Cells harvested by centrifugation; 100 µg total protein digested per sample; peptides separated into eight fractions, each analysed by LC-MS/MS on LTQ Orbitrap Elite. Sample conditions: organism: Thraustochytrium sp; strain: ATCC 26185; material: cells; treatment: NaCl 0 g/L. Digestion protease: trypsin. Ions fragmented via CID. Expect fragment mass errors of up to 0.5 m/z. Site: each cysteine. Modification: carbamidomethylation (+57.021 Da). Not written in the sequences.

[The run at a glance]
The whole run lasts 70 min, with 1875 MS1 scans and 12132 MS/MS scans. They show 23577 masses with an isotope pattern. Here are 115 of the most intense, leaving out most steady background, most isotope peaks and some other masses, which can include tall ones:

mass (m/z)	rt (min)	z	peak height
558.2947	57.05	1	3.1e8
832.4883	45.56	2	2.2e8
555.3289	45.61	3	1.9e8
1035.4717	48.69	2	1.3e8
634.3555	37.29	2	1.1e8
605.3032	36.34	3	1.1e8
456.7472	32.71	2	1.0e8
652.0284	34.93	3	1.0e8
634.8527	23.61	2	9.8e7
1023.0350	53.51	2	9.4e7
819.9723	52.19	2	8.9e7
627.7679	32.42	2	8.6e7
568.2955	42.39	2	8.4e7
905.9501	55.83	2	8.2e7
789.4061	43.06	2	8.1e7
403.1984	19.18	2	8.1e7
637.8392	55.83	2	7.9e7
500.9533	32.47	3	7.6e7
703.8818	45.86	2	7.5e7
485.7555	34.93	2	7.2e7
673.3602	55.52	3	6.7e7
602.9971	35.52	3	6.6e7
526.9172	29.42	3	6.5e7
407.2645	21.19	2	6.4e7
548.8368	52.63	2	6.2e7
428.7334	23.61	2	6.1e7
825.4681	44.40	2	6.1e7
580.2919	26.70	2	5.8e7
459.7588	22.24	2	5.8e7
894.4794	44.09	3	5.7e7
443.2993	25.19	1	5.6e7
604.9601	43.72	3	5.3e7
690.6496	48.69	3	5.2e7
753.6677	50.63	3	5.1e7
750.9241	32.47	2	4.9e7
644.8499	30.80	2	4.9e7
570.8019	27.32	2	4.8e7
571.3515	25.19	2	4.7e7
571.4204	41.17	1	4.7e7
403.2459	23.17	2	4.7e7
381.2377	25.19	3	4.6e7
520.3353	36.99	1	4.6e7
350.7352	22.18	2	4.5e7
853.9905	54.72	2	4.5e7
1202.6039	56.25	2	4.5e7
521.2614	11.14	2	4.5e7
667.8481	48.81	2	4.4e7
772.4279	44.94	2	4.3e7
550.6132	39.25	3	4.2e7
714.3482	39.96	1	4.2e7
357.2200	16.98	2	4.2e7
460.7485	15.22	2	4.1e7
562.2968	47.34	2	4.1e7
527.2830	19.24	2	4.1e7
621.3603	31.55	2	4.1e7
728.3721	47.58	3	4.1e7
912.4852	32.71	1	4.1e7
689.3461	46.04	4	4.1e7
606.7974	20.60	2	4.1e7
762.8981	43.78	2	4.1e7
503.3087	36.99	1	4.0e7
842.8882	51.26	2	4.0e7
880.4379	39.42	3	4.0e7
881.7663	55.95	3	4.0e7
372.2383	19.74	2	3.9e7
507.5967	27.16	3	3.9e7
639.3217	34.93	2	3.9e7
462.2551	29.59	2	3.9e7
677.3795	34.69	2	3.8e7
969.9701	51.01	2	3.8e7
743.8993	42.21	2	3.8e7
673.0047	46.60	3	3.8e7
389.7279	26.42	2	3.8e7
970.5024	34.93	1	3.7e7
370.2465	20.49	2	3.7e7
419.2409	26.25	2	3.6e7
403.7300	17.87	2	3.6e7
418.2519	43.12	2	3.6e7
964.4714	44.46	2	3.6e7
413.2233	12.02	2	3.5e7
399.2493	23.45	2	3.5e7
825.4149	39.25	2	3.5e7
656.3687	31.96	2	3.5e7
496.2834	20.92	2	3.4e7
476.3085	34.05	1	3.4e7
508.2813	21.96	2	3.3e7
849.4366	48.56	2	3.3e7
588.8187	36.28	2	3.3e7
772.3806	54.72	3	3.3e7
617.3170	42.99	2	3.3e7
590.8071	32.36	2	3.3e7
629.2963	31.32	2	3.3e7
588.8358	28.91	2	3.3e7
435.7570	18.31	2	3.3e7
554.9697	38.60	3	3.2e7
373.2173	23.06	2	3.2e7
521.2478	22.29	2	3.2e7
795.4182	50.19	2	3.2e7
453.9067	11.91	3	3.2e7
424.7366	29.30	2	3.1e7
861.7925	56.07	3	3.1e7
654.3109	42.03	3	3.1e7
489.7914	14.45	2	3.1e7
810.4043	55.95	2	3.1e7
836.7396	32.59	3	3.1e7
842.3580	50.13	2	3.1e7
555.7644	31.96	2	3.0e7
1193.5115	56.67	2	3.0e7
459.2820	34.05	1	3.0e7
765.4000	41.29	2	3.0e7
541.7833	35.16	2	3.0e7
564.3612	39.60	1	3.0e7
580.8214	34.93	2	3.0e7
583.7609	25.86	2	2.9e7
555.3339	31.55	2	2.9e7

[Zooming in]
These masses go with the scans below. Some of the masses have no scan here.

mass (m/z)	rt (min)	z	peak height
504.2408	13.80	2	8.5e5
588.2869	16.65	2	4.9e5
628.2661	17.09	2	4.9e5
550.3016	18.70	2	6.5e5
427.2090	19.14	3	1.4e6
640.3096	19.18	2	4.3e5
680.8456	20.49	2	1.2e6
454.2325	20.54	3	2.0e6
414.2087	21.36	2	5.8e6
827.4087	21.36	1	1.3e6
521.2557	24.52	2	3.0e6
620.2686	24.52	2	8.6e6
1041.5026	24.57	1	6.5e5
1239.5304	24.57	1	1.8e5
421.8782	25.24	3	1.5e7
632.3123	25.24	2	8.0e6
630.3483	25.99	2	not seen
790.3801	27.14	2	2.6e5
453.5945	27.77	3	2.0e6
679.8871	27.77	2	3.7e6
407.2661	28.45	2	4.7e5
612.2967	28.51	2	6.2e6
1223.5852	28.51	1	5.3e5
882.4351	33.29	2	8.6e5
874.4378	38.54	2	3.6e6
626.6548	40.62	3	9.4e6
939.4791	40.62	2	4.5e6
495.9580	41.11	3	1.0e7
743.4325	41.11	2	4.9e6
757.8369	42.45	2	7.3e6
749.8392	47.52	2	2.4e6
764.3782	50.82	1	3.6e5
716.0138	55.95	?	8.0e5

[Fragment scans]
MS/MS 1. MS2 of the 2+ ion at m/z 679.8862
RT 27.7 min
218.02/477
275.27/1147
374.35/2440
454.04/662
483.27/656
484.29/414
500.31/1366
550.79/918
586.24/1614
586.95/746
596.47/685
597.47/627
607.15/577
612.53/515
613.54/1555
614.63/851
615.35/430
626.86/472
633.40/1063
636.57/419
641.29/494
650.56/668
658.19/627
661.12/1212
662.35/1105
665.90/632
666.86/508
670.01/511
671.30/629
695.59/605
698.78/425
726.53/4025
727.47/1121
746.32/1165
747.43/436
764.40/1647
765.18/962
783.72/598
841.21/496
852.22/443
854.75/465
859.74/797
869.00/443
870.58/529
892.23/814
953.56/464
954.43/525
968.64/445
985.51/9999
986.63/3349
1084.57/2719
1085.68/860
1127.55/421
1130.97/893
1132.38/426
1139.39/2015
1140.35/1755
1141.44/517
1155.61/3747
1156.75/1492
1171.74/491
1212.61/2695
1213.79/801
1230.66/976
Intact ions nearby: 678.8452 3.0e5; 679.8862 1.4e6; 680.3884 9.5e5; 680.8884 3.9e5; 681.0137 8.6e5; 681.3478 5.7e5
Annotated peaks:
ion	m/z
y3	275.27
y4	374.35
y7	633.40
y8	746.32
b4	500.31
b5	613.54
b6	726.53
b8	870.58
b9	985.51
b10	1084.57
b11	1155.61
b12	1212.61
y7-H2O	615.35
b4-NH3	483.27
b5-NH3	596.47
b9-NH3	968.64
b6 isotope	727.47
y8 isotope	747.43
b9 isotope	986.63
b10 isotope	1085.68
b11 isotope	1156.75
b12 isotope	1213.79
ID: RLTELIGSDVAGK
Reliability: 99%

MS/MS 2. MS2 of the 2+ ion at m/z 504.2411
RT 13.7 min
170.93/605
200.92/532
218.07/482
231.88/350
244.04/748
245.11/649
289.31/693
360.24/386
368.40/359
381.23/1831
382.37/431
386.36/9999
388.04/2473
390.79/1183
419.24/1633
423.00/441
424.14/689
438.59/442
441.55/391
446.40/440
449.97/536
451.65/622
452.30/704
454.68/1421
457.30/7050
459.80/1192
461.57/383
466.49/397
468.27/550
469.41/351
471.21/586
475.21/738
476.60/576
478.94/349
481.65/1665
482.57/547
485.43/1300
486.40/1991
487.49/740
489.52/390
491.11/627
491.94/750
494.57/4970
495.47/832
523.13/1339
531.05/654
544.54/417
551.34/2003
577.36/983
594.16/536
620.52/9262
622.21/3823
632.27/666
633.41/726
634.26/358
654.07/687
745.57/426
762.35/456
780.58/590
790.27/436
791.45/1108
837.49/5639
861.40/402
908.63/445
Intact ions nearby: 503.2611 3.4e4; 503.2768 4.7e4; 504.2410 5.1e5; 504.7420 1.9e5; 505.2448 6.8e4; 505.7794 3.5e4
Annotated peaks:
ion	m/z
y3	289.31
y4	386.36
y5	457.30
y6	620.52
y7	780.58
y7++	390.79
y8	837.49
y8++	419.24
y9	908.63
y9++	454.68
b4	388.04
b5	551.34
b6	622.21
y4-H2O	368.40
a4	360.24
ID: VAGCYAPGGR
Reliability: 99%

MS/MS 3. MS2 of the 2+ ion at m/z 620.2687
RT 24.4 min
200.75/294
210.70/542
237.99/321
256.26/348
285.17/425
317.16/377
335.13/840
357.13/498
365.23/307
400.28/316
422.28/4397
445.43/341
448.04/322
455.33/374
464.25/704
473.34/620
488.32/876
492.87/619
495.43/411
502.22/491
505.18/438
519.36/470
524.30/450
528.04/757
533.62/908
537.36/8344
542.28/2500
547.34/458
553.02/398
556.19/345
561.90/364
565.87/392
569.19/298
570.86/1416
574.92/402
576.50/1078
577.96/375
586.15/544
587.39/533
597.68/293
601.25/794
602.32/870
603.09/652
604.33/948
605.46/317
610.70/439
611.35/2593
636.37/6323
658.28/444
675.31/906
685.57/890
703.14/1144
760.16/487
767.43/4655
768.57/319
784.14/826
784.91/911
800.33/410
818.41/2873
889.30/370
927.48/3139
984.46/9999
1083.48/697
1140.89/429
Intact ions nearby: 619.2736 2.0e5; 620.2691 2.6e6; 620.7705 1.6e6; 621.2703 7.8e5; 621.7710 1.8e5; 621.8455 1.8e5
Annotated peaks:
ion	m/z
y2	335.13
y3	422.28
y4	537.36
y5	636.37
y6	767.43
y7	927.48
y7++	464.25
y8	984.46
y8++	492.87
y9	1083.48
y9++	542.28
y10++	570.86
b3	256.26
b5	473.34
b6	604.33
b8	818.41
y2-H2O	317.16
y4-H2O	519.36
b5-H2O	455.33
b8-H2O	800.33
a4	285.17
a7	675.31
precursor-H2O++	611.35
b6 isotope	605.46
y6 isotope	768.57
ID: VGVGCMVDSCR
Reliability: 99%

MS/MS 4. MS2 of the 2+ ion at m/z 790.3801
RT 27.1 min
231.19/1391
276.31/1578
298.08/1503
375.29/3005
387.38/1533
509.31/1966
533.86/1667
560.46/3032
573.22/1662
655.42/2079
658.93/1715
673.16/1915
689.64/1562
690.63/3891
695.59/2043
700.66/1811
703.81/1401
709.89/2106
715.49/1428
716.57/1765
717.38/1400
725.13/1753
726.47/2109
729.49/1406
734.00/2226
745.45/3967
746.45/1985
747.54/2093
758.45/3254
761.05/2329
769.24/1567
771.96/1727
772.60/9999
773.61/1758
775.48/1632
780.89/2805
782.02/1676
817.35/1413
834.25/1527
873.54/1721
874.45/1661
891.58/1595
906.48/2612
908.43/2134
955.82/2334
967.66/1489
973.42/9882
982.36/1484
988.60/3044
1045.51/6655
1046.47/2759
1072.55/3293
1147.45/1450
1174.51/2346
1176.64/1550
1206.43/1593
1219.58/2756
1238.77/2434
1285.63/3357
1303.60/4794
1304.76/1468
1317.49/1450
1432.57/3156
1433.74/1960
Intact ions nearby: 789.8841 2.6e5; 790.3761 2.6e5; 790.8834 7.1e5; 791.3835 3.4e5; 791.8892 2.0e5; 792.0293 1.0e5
Annotated peaks:
ion	m/z
y3	375.29
y8	745.45
y10	988.60
y11	1045.51
y12	1174.51
y13	1303.60
y14++	716.57
b2	276.31
b7	834.25
b8	891.58
b11	1147.45
b13	1317.49
b14	1432.57
b3-H2O	387.38
b5-H2O	573.22
b7-NH3	817.35
b8-H2O	873.54
precursor-H2O++	780.89
y8 isotope	746.45
y11 isotope	1046.47
y13 isotope	1304.76
b14 isotope	1433.74
ID: FKEEGGWGANAGLDK isolated at M+1
Reliability: 99%

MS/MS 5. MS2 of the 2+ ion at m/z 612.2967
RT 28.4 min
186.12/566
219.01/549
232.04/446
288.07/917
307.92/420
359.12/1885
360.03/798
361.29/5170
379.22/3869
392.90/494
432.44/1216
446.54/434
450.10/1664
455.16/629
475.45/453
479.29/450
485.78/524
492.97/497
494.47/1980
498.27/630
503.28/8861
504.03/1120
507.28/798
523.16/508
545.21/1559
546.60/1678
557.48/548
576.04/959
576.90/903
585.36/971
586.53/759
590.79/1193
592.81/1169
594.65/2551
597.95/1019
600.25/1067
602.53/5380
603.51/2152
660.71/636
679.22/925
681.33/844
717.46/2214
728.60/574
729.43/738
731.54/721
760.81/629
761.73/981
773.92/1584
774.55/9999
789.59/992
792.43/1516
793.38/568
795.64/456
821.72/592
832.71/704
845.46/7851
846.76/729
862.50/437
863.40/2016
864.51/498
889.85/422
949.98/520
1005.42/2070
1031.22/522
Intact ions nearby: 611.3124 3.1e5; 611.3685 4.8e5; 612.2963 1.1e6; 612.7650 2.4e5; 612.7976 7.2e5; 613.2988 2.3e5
Annotated peaks:
ion	m/z
y3	361.29
y4	432.44
y5	545.21
y7	717.46
y8	774.55
y9	845.46
y10	1005.42
y10++	503.28
b2	219.01
b3	379.22
b4	450.10
b5	507.28
b7	679.22
b8	792.43
b9	863.40
y10-H2O++	494.47
a5	479.29
b8 isotope	793.38
b9 isotope	864.51
ID: AFCAGGDIASVR
Reliability: 99%

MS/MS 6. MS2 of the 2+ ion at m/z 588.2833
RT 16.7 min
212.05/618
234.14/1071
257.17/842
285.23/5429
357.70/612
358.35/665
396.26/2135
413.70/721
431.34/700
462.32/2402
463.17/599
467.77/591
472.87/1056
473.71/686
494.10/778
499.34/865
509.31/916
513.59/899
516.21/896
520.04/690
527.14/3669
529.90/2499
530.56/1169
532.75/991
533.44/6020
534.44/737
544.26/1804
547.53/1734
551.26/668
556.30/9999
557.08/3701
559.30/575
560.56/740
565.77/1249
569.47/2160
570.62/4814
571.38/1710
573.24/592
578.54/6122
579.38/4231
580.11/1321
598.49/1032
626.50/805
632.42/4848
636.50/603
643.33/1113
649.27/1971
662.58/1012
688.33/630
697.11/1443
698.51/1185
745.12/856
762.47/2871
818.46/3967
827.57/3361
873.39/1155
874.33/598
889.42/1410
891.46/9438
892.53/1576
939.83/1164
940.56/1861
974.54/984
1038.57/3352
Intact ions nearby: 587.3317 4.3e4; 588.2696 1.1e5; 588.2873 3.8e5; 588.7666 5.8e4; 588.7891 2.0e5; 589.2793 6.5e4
Annotated peaks:
ion	m/z
y4	431.34
y6	649.27
y7	762.47
y8	891.46
y9	1038.57
y9++	520.04
b2	285.23
b5	598.49
b7	873.39
b3-H2O	396.26
b4-H2O	509.31
a2	257.17
a4	499.34
b7 isotope	874.33
y8 isotope	892.53
ID: HFELAM(ox)QGAR
Reliability: 99%

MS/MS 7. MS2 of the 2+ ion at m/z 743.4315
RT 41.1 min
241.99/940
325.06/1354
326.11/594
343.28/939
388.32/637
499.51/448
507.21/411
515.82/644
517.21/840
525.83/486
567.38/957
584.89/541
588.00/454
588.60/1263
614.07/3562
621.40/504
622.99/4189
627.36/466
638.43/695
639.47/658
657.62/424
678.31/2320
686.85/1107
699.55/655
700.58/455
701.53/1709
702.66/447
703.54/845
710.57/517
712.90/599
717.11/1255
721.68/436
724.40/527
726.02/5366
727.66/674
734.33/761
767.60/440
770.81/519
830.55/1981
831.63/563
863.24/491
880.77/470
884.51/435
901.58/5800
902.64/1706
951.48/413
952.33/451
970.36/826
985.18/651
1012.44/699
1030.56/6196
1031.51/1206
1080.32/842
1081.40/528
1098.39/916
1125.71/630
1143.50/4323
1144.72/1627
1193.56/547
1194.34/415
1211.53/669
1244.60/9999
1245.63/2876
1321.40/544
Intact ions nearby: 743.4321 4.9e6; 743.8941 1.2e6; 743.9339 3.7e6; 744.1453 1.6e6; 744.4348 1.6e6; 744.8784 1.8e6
Annotated peaks:
ion	m/z
y3	388.32
y4	517.21
y5	588.60
y6	701.53
y7	830.55
y8	901.58
y9	1030.56
y9++	515.82
y10	1143.50
y11	1244.60
y11++	622.99
y12++	686.85
b2	241.99
b3	343.28
b10	1098.39
b11	1211.53
y8-NH3	884.51
y9-H2O	1012.44
y10-H2O	1125.71
y11-H2O++	614.07
b3-H2O	325.06
b5-H2O	567.38
b6-H2O	638.43
b9-H2O	951.48
b11-H2O	1193.56
y6 isotope	702.66
y7 isotope	831.63
y8 isotope	902.64
y9 isotope	1031.51
y11 isotope	1245.63
ID: LQTLEAELAELKK
Reliability: 99%

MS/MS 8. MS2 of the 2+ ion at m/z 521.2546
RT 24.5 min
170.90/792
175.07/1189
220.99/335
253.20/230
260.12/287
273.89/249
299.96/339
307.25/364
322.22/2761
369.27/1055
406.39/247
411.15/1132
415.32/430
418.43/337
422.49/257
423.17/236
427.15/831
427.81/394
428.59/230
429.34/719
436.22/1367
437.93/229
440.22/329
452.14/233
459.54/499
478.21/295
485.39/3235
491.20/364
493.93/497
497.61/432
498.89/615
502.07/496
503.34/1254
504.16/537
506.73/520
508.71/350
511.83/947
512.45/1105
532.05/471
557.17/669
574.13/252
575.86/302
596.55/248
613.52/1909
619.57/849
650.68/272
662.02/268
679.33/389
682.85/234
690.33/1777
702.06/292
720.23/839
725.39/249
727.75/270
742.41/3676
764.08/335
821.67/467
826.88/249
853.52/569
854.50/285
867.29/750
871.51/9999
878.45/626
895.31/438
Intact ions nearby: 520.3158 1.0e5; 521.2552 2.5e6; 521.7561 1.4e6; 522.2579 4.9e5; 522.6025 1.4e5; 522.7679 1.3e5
Annotated peaks:
ion	m/z
y1	175.07
y2	322.22
y3	485.39
y4	613.52
y5	742.41
y6	871.51
y6++	436.22
b4	429.34
b5	557.17
b6	720.23
b7	867.29
y5-NH3	725.39
b4-H2O	411.15
precursor-H2O++	512.45
ID: AVEEQYFR
Reliability: 99%

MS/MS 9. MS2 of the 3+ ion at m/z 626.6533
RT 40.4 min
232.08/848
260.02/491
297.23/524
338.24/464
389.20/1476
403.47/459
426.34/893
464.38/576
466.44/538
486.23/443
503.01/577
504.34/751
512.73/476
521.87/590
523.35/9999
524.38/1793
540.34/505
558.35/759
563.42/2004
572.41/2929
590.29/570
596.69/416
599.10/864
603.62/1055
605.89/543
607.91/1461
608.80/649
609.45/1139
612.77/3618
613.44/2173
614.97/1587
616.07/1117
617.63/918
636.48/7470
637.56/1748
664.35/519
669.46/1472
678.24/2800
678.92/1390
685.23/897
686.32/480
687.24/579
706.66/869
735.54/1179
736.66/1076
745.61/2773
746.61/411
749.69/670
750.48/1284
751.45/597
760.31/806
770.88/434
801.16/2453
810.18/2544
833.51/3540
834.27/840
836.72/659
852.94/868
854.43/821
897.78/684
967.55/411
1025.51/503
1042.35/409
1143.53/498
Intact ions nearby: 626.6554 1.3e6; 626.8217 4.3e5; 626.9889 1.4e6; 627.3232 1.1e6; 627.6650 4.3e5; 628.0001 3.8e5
Annotated peaks:
ion	m/z
y2	338.24
y3	466.44
y4	523.35
y5	636.48
y6	735.54
y7	836.72
y13++	745.61
y14++	810.18
b2	260.02
b3	389.20
b4	486.23
b6	685.23
b8++	464.38
b9++	521.87
b10	1143.53
b10++	572.41
b12++	678.24
b14++	770.88
y14-H2O++	801.16
b9-NH3	1025.51
b10-H2O++	563.42
b11-H2O++	612.77
b12-H2O++	669.46
a2	232.08
y4 isotope	524.38
y5 isotope	637.56
b6 isotope	686.32
ID: CVEPAKLEDTVLGQYR
Reliability: 99%

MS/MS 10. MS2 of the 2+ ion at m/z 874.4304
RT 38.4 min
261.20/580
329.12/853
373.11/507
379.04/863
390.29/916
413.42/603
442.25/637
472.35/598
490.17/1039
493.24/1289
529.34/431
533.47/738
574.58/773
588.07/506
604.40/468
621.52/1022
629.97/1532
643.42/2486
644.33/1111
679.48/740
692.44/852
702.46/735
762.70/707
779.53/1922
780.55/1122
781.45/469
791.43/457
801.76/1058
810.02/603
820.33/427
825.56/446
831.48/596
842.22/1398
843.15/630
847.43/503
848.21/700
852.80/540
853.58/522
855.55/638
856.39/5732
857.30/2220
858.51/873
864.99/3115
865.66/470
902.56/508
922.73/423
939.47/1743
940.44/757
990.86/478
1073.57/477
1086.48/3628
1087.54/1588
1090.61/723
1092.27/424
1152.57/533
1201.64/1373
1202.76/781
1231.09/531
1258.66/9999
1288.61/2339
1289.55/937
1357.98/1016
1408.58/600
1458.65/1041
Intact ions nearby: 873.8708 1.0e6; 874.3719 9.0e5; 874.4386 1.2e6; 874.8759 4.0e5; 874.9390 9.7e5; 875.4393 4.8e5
Annotated peaks:
ion	m/z
y4	390.29
y6	574.58
y7	702.46
y8	801.76
y9	902.56
y11	1090.61
y13	1258.66
y13++	629.97
y14	1357.98
y14++	679.48
b5	490.17
y11-NH3	1073.57
b5-H2O	472.35
precursor-H2O++	864.99
ID: SMGDVPASTTVQALSAGR
Reliability: 90%

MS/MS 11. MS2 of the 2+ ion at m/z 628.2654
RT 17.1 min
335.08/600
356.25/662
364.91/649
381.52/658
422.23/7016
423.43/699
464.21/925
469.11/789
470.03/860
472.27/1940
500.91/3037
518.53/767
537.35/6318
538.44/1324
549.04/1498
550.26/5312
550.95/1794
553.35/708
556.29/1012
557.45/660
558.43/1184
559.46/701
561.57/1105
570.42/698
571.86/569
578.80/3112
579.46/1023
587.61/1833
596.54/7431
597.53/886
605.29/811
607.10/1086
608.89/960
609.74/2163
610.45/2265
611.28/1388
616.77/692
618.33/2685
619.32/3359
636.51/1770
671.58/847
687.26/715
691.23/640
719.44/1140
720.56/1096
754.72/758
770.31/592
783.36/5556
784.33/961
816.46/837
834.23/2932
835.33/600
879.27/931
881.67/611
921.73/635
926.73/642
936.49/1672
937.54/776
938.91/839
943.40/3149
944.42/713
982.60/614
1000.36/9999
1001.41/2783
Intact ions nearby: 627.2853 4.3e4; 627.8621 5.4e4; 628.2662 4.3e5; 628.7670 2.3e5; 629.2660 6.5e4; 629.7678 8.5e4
Compared with scan 3, the neutral mass is about 15.99 Da heavier. Shared peaks include that scan's y2, y3, y4 and y5. Moved by the same mass, divided by the ion's charge: scan 3's b8 to 834.23, y6 to 783.36, y7 to 943.40, y7++ to 472.27, y8 to 1000.36.
Annotated peaks:
ion	m/z
y2	335.08
y3	422.23
y4	537.35
y5	636.51
y6	783.36
y7	943.40
y7++	472.27
y8	1000.36
y8++	500.91
y9++	550.26
y10++	578.80
b7	719.44
b8	834.23
y5-H2O	618.33
b8-H2O	816.46
precursor-H2O++	619.32
y3 isotope	423.43
y4 isotope	538.44
y6 isotope	784.33
b8 isotope	835.33
y7 isotope	944.42
y8 isotope	1001.41
ID: VGVGCM(ox)VDSCR
Reliability: 99%

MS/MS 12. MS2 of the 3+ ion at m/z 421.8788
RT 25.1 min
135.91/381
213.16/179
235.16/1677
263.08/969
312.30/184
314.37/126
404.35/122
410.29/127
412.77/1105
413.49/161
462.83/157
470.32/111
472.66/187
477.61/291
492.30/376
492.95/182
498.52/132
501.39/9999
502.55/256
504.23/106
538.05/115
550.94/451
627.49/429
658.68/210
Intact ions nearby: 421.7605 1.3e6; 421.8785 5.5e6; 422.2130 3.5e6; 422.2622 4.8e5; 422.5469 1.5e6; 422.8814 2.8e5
Annotated peaks:
ion	m/z
y5	627.49
y9++	501.39
y10++	550.94
b2	263.08
y9-H2O++	492.30
a2	235.16
ID: YVGSMVSDLHR
Reliability: 99%

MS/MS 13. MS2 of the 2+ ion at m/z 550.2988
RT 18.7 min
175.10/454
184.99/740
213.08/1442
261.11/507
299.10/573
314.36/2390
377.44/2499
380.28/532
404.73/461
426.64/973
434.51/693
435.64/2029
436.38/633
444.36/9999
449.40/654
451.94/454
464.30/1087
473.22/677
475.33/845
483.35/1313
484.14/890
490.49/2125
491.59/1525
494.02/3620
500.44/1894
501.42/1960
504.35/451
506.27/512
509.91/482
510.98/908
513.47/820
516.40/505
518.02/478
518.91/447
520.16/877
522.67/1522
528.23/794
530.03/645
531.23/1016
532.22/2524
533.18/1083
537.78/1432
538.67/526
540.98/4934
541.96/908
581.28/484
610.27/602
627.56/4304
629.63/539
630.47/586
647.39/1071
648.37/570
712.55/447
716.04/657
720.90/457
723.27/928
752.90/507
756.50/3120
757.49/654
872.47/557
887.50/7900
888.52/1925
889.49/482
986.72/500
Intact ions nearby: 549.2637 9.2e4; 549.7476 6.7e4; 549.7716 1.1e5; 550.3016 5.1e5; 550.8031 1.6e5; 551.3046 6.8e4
Annotated peaks:
ion	m/z
y1	175.10
y3	377.44
y4	490.49
y5	627.56
y5++	314.36
y6	756.50
y7	887.50
y7++	444.36
y8	986.72
y8++	494.02
b2	213.08
b6	723.27
precursor-H2O++	540.98
y6 isotope	757.49
y7 isotope	888.52
ID: IVMEHITTR
Reliability: 99%

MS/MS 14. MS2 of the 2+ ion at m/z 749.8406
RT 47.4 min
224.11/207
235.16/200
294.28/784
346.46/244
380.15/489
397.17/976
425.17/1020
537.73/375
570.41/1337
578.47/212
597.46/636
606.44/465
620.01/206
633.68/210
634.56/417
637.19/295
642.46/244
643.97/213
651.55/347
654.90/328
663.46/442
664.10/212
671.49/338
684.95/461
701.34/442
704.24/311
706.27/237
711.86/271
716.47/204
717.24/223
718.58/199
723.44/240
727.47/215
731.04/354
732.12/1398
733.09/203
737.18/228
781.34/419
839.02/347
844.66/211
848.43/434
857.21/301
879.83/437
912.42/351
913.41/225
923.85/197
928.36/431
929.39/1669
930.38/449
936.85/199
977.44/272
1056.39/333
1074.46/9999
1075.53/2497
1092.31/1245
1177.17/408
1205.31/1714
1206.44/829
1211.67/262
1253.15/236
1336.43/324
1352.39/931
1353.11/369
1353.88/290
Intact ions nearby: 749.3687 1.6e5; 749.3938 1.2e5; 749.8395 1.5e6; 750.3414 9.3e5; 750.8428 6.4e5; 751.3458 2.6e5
Annotated peaks:
ion	m/z
y2	294.28
y4	570.41
y6	848.43
y7	977.44
y8	1074.46
y9	1211.67
y9++	606.44
y10++	663.46
b3	425.17
b7	929.39
b8	1092.31
b9	1205.31
b10	1352.39
y8-H2O	1056.39
b7-NH3	912.42
a3	397.17
b7-NH3 isotope	913.41
b7 isotope	930.38
y8 isotope	1075.53
b9 isotope	1206.44
ID: (ac)-MNHPEYDYLFK
Reliability: 99%

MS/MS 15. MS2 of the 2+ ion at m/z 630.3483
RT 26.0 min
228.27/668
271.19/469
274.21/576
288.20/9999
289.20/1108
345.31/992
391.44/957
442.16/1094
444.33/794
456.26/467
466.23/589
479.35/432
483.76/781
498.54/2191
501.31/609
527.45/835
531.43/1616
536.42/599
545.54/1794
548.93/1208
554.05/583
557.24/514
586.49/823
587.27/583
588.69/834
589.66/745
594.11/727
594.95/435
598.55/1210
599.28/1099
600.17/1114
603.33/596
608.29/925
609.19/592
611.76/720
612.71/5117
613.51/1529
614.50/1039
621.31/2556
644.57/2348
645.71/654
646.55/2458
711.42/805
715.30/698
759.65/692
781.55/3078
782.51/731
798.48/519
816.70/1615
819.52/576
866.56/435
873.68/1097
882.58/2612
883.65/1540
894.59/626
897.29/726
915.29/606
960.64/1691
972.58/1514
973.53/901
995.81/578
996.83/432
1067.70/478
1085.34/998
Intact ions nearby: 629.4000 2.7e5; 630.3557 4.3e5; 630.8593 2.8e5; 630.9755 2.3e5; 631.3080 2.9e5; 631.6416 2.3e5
Annotated peaks:
ion	m/z
y2	274.21
y3	345.31
y5	545.54
y6	646.55
y7	759.65
y9	873.68
y10	960.64
b6	501.31
y5-H2O	527.45
b12-H2O	1067.70
y8 or b9	816.70
precursor-H2O++	621.31
ID: AVESGGLTTVAVR
Reliability: 90%

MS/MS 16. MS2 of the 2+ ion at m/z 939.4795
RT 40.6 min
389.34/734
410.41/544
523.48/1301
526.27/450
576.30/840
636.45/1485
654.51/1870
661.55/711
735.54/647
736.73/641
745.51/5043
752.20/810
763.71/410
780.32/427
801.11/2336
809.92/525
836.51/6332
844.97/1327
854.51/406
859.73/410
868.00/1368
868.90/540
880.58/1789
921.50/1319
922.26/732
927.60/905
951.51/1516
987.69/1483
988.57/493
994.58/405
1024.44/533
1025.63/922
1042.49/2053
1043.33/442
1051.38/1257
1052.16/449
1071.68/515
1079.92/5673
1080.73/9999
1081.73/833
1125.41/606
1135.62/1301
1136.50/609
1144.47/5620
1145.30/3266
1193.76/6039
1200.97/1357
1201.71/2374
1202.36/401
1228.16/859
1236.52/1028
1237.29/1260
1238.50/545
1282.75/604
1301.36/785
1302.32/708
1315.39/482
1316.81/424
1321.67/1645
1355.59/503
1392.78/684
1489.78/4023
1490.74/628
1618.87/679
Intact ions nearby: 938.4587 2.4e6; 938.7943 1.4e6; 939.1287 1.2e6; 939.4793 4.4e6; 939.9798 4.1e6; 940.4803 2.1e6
The same neutral mass as scan 9, at another charge and at about the same time. Recurring here: scan 9's b3, y4, y5, y6, y7, y13++ and y14++.
Annotated peaks:
ion	m/z
y4	523.48
y5	636.45
y6	735.54
y7	836.51
y8	951.51
y9	1080.73
y10	1193.76
y11	1321.67
y11++	661.55
y12	1392.78
y13	1489.78
y13++	745.51
y14	1618.87
y14++	809.92
y15++	859.73
b3	389.34
b8	927.60
b9	1042.49
b12	1355.59
y14-H2O++	801.11
b7-H2O	780.32
b9-H2O	1024.44
b9-NH3	1025.63
b9 isotope	1043.33
y9 isotope	1081.73
y13 isotope	1490.74
ID: CVEPAKLEDTVLGQYR
Reliability: 99%

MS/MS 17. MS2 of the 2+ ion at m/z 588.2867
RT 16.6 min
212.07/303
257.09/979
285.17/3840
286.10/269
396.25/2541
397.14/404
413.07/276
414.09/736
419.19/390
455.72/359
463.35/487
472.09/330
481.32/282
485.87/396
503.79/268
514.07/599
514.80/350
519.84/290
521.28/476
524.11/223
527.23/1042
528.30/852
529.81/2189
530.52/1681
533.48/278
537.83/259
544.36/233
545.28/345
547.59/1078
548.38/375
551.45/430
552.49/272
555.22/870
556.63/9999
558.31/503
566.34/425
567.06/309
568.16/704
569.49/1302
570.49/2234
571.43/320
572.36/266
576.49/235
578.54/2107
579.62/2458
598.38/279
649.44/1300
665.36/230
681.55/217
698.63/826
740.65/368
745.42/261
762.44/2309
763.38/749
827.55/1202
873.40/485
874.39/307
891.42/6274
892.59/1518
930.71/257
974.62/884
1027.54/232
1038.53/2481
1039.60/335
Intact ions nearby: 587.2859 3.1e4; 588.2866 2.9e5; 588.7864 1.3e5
Same precursor as scan 6 and at about the same time. The peaks in common include scan 6's b2, b5, y6, y7, y8 and y9.
Annotated peaks:
ion	m/z
y5	578.54
y6	649.44
y7	762.44
y8	891.42
y9	1038.53
b2	285.17
b4	527.23
b5	598.38
b3-H2O	396.25
a2	257.09
precursor-H2O++	579.62
b3-H2O isotope	397.14
y7 isotope	763.38
y8 isotope	892.59
y9 isotope	1039.60
ID: HFELAM(ox)QGAR
Reliability: 99%

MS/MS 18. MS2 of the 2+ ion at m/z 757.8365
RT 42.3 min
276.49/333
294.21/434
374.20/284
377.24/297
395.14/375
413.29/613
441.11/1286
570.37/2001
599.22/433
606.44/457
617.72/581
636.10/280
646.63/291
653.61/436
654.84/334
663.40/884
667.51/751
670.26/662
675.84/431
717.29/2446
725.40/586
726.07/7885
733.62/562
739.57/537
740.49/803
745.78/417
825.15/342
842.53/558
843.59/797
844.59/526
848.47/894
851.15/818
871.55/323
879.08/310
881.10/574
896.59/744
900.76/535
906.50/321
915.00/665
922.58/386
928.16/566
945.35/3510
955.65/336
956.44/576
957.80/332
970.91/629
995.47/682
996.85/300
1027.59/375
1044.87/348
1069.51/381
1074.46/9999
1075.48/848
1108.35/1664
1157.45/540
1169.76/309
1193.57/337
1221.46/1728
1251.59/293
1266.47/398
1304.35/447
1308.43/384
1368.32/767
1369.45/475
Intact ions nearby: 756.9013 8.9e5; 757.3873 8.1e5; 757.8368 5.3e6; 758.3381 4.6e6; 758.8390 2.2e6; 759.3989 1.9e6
Against scan 14, the neutral mass is about 15.99 Da heavier. Shared peaks include that scan's y2, y4, y6, y8 and y10++. Shifted by that mass: that scan's b3 to 441.11, b7 to 945.35, b8 to 1108.35, b9 to 1221.46.
Annotated peaks:
ion	m/z
y2	294.21
y4	570.37
y6	848.47
y8	1074.46
y10++	663.40
b3	441.11
b7	945.35
b8	1108.35
b9	1221.46
y8 isotope	1075.48
ID: (ac)-M(ox)NHPEYDYLFK
Reliability: 99%

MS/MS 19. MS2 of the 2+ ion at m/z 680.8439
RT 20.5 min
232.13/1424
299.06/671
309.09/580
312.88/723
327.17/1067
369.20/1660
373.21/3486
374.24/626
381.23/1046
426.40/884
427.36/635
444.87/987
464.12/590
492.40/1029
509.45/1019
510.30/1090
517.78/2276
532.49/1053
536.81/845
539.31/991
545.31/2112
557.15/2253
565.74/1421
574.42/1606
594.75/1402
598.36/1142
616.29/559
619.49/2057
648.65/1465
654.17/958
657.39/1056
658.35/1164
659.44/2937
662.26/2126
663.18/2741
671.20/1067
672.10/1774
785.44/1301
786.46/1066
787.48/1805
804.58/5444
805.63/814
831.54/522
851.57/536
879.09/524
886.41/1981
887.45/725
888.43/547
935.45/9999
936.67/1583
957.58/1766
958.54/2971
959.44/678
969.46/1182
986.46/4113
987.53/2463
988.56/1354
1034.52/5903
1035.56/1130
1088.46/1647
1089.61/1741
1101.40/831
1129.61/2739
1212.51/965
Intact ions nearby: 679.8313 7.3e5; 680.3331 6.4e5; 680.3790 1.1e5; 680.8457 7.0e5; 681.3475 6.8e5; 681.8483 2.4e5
Annotated peaks:
ion	m/z
y2	232.13
y3	369.20
y7	804.58
y8	935.45
y9	1034.52
y9++	517.78
y10++	574.42
b4	327.17
b5	426.40
b11	1129.61
y6-H2O	658.35
b4-H2O	309.09
b6-H2O	539.31
a7	657.39
precursor-H2O++	672.10
y7 isotope	805.63
y9 isotope	1035.56
ID: GGVIVMQGSYHGR
Reliability: 99%

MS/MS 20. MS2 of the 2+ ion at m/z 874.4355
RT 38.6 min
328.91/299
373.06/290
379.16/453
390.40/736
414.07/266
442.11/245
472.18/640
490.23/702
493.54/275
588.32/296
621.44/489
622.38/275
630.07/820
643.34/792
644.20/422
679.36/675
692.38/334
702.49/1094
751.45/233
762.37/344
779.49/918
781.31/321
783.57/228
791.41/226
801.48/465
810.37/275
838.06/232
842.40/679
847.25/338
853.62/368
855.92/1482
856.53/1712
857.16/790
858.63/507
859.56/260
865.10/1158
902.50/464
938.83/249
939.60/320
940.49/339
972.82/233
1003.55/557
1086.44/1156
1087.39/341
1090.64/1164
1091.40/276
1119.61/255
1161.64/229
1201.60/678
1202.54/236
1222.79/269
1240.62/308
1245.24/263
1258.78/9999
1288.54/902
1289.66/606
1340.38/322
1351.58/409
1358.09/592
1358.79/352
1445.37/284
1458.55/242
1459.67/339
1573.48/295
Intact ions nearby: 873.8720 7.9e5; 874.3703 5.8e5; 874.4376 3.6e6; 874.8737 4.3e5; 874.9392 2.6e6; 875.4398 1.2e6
The same precursor as scan 10 and at about the same time. Shared peaks include scan 10's b5, y4, y7, y8, y9, y11, y13 and y13++.
Annotated peaks:
ion	m/z
y4	390.40
y7	702.49
y8	801.48
y9	902.50
y10	1003.55
y11	1090.64
y12	1161.64
y13	1258.78
y13++	630.07
b5	490.23
b14	1358.79
y8-H2O	783.57
y13-H2O	1240.62
b5-H2O	472.18
ID: SMGDVPASTTVQALSAGR
Reliability: 99%

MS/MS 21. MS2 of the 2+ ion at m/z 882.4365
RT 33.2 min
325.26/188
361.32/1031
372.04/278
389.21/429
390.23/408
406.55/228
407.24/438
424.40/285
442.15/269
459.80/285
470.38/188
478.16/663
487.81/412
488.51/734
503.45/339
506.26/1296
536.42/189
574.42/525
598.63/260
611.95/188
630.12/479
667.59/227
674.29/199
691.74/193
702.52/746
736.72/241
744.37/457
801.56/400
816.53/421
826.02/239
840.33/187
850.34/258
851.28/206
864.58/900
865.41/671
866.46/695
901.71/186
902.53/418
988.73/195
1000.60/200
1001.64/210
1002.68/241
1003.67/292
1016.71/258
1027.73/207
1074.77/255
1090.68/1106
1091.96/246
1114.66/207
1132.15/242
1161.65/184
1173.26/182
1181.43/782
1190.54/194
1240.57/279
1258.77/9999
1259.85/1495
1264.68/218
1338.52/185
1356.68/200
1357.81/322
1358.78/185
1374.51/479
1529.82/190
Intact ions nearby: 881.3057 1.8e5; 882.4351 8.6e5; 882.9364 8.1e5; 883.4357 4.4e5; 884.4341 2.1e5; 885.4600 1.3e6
Compared with scan 20, this peptide measures about 16.00 Da heavier. Recurring here: that scan's y7, y8, y9, y10, y11, y13 and y13++. Moved by the same mass: that scan's b5 to 506.26.
Annotated peaks:
ion	m/z
y5	503.45
y6	574.42
y7	702.52
y8	801.56
y9	902.53
y10	1003.67
y11	1090.68
y13	1258.77
y13++	630.12
b4	407.24
b5	506.26
b4-H2O	389.21
b8-NH3	744.37
y13 isotope	1259.85
ID: SM(ox)GDVPASTTVQALSAGR
Reliability: 99%

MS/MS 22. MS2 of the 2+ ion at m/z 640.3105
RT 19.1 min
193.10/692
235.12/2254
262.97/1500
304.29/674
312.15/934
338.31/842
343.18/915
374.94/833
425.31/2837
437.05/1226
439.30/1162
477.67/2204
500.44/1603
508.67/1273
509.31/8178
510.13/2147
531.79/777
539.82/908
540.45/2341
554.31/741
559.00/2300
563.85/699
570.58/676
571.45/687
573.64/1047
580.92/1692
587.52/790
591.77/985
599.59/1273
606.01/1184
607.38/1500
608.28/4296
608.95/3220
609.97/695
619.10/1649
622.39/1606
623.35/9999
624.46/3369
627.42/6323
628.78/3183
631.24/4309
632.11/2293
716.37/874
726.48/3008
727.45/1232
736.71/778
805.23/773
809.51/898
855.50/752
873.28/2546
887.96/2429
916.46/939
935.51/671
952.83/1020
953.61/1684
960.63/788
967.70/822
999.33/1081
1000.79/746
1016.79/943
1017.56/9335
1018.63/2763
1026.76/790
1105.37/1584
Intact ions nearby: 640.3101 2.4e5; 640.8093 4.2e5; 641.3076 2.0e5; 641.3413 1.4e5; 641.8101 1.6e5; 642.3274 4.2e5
Relative to scan 12, the neutral mass is about 15.99 Da heavier. Shared peaks include scan 12's y5. Shifted by that mass, divided by the ion's charge: that scan's y9++ to 509.31, y10++ to 559.00.
Annotated peaks:
ion	m/z
y2	312.15
y3	425.31
y4	540.45
y5	627.42
y6	726.48
y8	960.63
y9	1017.56
y9++	509.31
y10++	559.00
b5	554.31
a2	235.12
precursor-H2O++	631.24
y6 isotope	727.45
y9 isotope	1018.63
ID: YVGSM(ox)VSDLHR
Reliability: 99%

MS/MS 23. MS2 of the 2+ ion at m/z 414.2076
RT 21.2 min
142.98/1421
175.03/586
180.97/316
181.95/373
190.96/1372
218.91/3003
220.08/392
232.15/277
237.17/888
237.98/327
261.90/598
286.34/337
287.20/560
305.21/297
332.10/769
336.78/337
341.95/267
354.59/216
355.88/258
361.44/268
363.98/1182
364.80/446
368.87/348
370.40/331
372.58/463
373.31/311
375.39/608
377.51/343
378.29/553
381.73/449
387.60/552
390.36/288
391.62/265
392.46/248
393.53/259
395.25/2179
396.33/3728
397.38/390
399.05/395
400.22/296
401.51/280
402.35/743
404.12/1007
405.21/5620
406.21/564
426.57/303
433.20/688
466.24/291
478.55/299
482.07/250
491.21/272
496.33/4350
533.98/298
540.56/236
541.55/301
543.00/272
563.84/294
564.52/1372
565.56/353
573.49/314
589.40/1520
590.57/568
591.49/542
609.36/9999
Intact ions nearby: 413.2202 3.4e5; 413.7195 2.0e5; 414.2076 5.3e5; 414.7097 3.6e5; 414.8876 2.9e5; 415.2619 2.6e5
Annotated peaks:
ion	m/z
y1	175.03
y2	232.15
y3	395.25
y4	496.33
y5	609.36
b2	218.91
b3	332.10
b4	433.20
a2	190.96
precursor-H2O++	405.21
ID: SMLTYGR
Reliability: 95%

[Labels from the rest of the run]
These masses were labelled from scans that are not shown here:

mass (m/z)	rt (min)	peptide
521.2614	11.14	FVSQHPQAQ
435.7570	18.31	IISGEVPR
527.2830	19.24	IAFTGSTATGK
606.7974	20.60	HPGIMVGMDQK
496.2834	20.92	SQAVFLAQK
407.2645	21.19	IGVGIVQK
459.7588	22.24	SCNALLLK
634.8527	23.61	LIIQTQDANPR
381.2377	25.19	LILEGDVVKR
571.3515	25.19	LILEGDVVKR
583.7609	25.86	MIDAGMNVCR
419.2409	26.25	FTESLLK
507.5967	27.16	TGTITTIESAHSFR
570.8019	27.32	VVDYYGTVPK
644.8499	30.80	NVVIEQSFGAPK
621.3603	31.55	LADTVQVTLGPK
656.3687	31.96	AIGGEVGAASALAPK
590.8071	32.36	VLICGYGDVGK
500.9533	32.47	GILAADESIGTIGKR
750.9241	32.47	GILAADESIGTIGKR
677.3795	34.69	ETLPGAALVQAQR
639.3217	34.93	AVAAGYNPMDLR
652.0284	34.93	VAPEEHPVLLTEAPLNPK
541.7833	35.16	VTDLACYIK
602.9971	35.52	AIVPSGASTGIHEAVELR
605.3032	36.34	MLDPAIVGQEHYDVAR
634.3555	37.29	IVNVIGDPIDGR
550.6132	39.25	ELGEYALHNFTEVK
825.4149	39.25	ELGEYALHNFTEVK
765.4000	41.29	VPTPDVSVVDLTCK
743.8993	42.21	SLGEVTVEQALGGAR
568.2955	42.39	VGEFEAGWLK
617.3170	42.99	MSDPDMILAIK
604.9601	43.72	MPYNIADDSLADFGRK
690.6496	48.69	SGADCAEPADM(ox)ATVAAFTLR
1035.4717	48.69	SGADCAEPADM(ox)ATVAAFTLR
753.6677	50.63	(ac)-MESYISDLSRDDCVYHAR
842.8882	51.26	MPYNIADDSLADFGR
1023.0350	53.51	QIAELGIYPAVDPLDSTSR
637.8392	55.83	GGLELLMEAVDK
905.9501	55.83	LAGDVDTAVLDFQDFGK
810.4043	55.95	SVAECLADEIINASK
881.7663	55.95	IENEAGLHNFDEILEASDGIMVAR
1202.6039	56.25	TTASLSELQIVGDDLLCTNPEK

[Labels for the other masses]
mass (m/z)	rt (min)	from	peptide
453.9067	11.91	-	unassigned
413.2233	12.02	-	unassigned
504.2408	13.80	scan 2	VAGCYAPGGR
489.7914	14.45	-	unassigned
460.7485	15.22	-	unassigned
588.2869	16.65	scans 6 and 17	HFELAM(ox)QGAR
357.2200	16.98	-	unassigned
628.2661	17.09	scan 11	VGVGCM(ox)VDSCR
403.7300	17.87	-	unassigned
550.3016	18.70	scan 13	IVMEHITTR
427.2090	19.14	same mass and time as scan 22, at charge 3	YVGSM(ox)VSDLHR
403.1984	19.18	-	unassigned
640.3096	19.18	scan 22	YVGSM(ox)VSDLHR
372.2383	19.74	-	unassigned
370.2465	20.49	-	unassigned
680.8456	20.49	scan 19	GGVIVMQGSYHGR
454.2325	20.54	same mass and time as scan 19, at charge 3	GGVIVMQGSYHGR
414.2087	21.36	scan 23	SMLTYGR
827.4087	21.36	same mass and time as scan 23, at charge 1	SMLTYGR
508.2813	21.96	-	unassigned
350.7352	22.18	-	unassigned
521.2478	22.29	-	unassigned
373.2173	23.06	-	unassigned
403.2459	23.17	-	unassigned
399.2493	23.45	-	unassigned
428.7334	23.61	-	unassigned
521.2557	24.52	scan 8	AVEEQYFR
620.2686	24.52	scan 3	VGVGCMVDSCR
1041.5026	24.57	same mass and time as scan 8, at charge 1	AVEEQYFR
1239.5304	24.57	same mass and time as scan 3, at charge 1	VGVGCMVDSCR
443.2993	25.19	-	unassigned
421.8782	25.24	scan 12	YVGSMVSDLHR
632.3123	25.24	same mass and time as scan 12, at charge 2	YVGSMVSDLHR
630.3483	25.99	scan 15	AVESGGLTTVAVR
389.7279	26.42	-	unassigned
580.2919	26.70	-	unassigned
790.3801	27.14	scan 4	FKEEGGWGANAGLDK isolated at M+1
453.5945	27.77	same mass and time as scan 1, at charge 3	RLTELIGSDVAGK
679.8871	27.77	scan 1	RLTELIGSDVAGK
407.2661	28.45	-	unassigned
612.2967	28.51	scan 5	AFCAGGDIASVR
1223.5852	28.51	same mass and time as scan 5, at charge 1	AFCAGGDIASVR
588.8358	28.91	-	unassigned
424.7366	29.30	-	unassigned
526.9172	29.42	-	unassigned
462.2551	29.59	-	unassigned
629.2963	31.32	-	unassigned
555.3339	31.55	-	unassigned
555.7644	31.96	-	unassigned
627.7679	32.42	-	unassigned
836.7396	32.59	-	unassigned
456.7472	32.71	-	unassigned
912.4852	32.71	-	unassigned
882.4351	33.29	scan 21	SM(ox)GDVPASTTVQALSAGR
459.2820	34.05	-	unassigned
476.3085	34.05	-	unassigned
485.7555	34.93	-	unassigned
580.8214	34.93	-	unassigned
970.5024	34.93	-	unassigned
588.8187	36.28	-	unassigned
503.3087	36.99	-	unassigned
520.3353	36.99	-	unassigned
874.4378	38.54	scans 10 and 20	SMGDVPASTTVQALSAGR
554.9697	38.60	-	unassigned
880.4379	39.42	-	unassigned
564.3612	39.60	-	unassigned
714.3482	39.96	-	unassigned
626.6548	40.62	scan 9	CVEPAKLEDTVLGQYR
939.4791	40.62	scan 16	CVEPAKLEDTVLGQYR
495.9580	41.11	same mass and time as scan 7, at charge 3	LQTLEAELAELKK
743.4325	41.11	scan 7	LQTLEAELAELKK
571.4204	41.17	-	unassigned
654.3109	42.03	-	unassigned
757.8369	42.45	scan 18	(ac)-M(ox)NHPEYDYLFK
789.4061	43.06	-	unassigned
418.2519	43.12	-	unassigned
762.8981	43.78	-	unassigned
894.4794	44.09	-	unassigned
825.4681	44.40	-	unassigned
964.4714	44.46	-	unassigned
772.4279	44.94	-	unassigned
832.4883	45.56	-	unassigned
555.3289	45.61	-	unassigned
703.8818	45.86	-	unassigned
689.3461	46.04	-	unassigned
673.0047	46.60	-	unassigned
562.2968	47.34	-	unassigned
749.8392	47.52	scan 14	(ac)-MNHPEYDYLFK
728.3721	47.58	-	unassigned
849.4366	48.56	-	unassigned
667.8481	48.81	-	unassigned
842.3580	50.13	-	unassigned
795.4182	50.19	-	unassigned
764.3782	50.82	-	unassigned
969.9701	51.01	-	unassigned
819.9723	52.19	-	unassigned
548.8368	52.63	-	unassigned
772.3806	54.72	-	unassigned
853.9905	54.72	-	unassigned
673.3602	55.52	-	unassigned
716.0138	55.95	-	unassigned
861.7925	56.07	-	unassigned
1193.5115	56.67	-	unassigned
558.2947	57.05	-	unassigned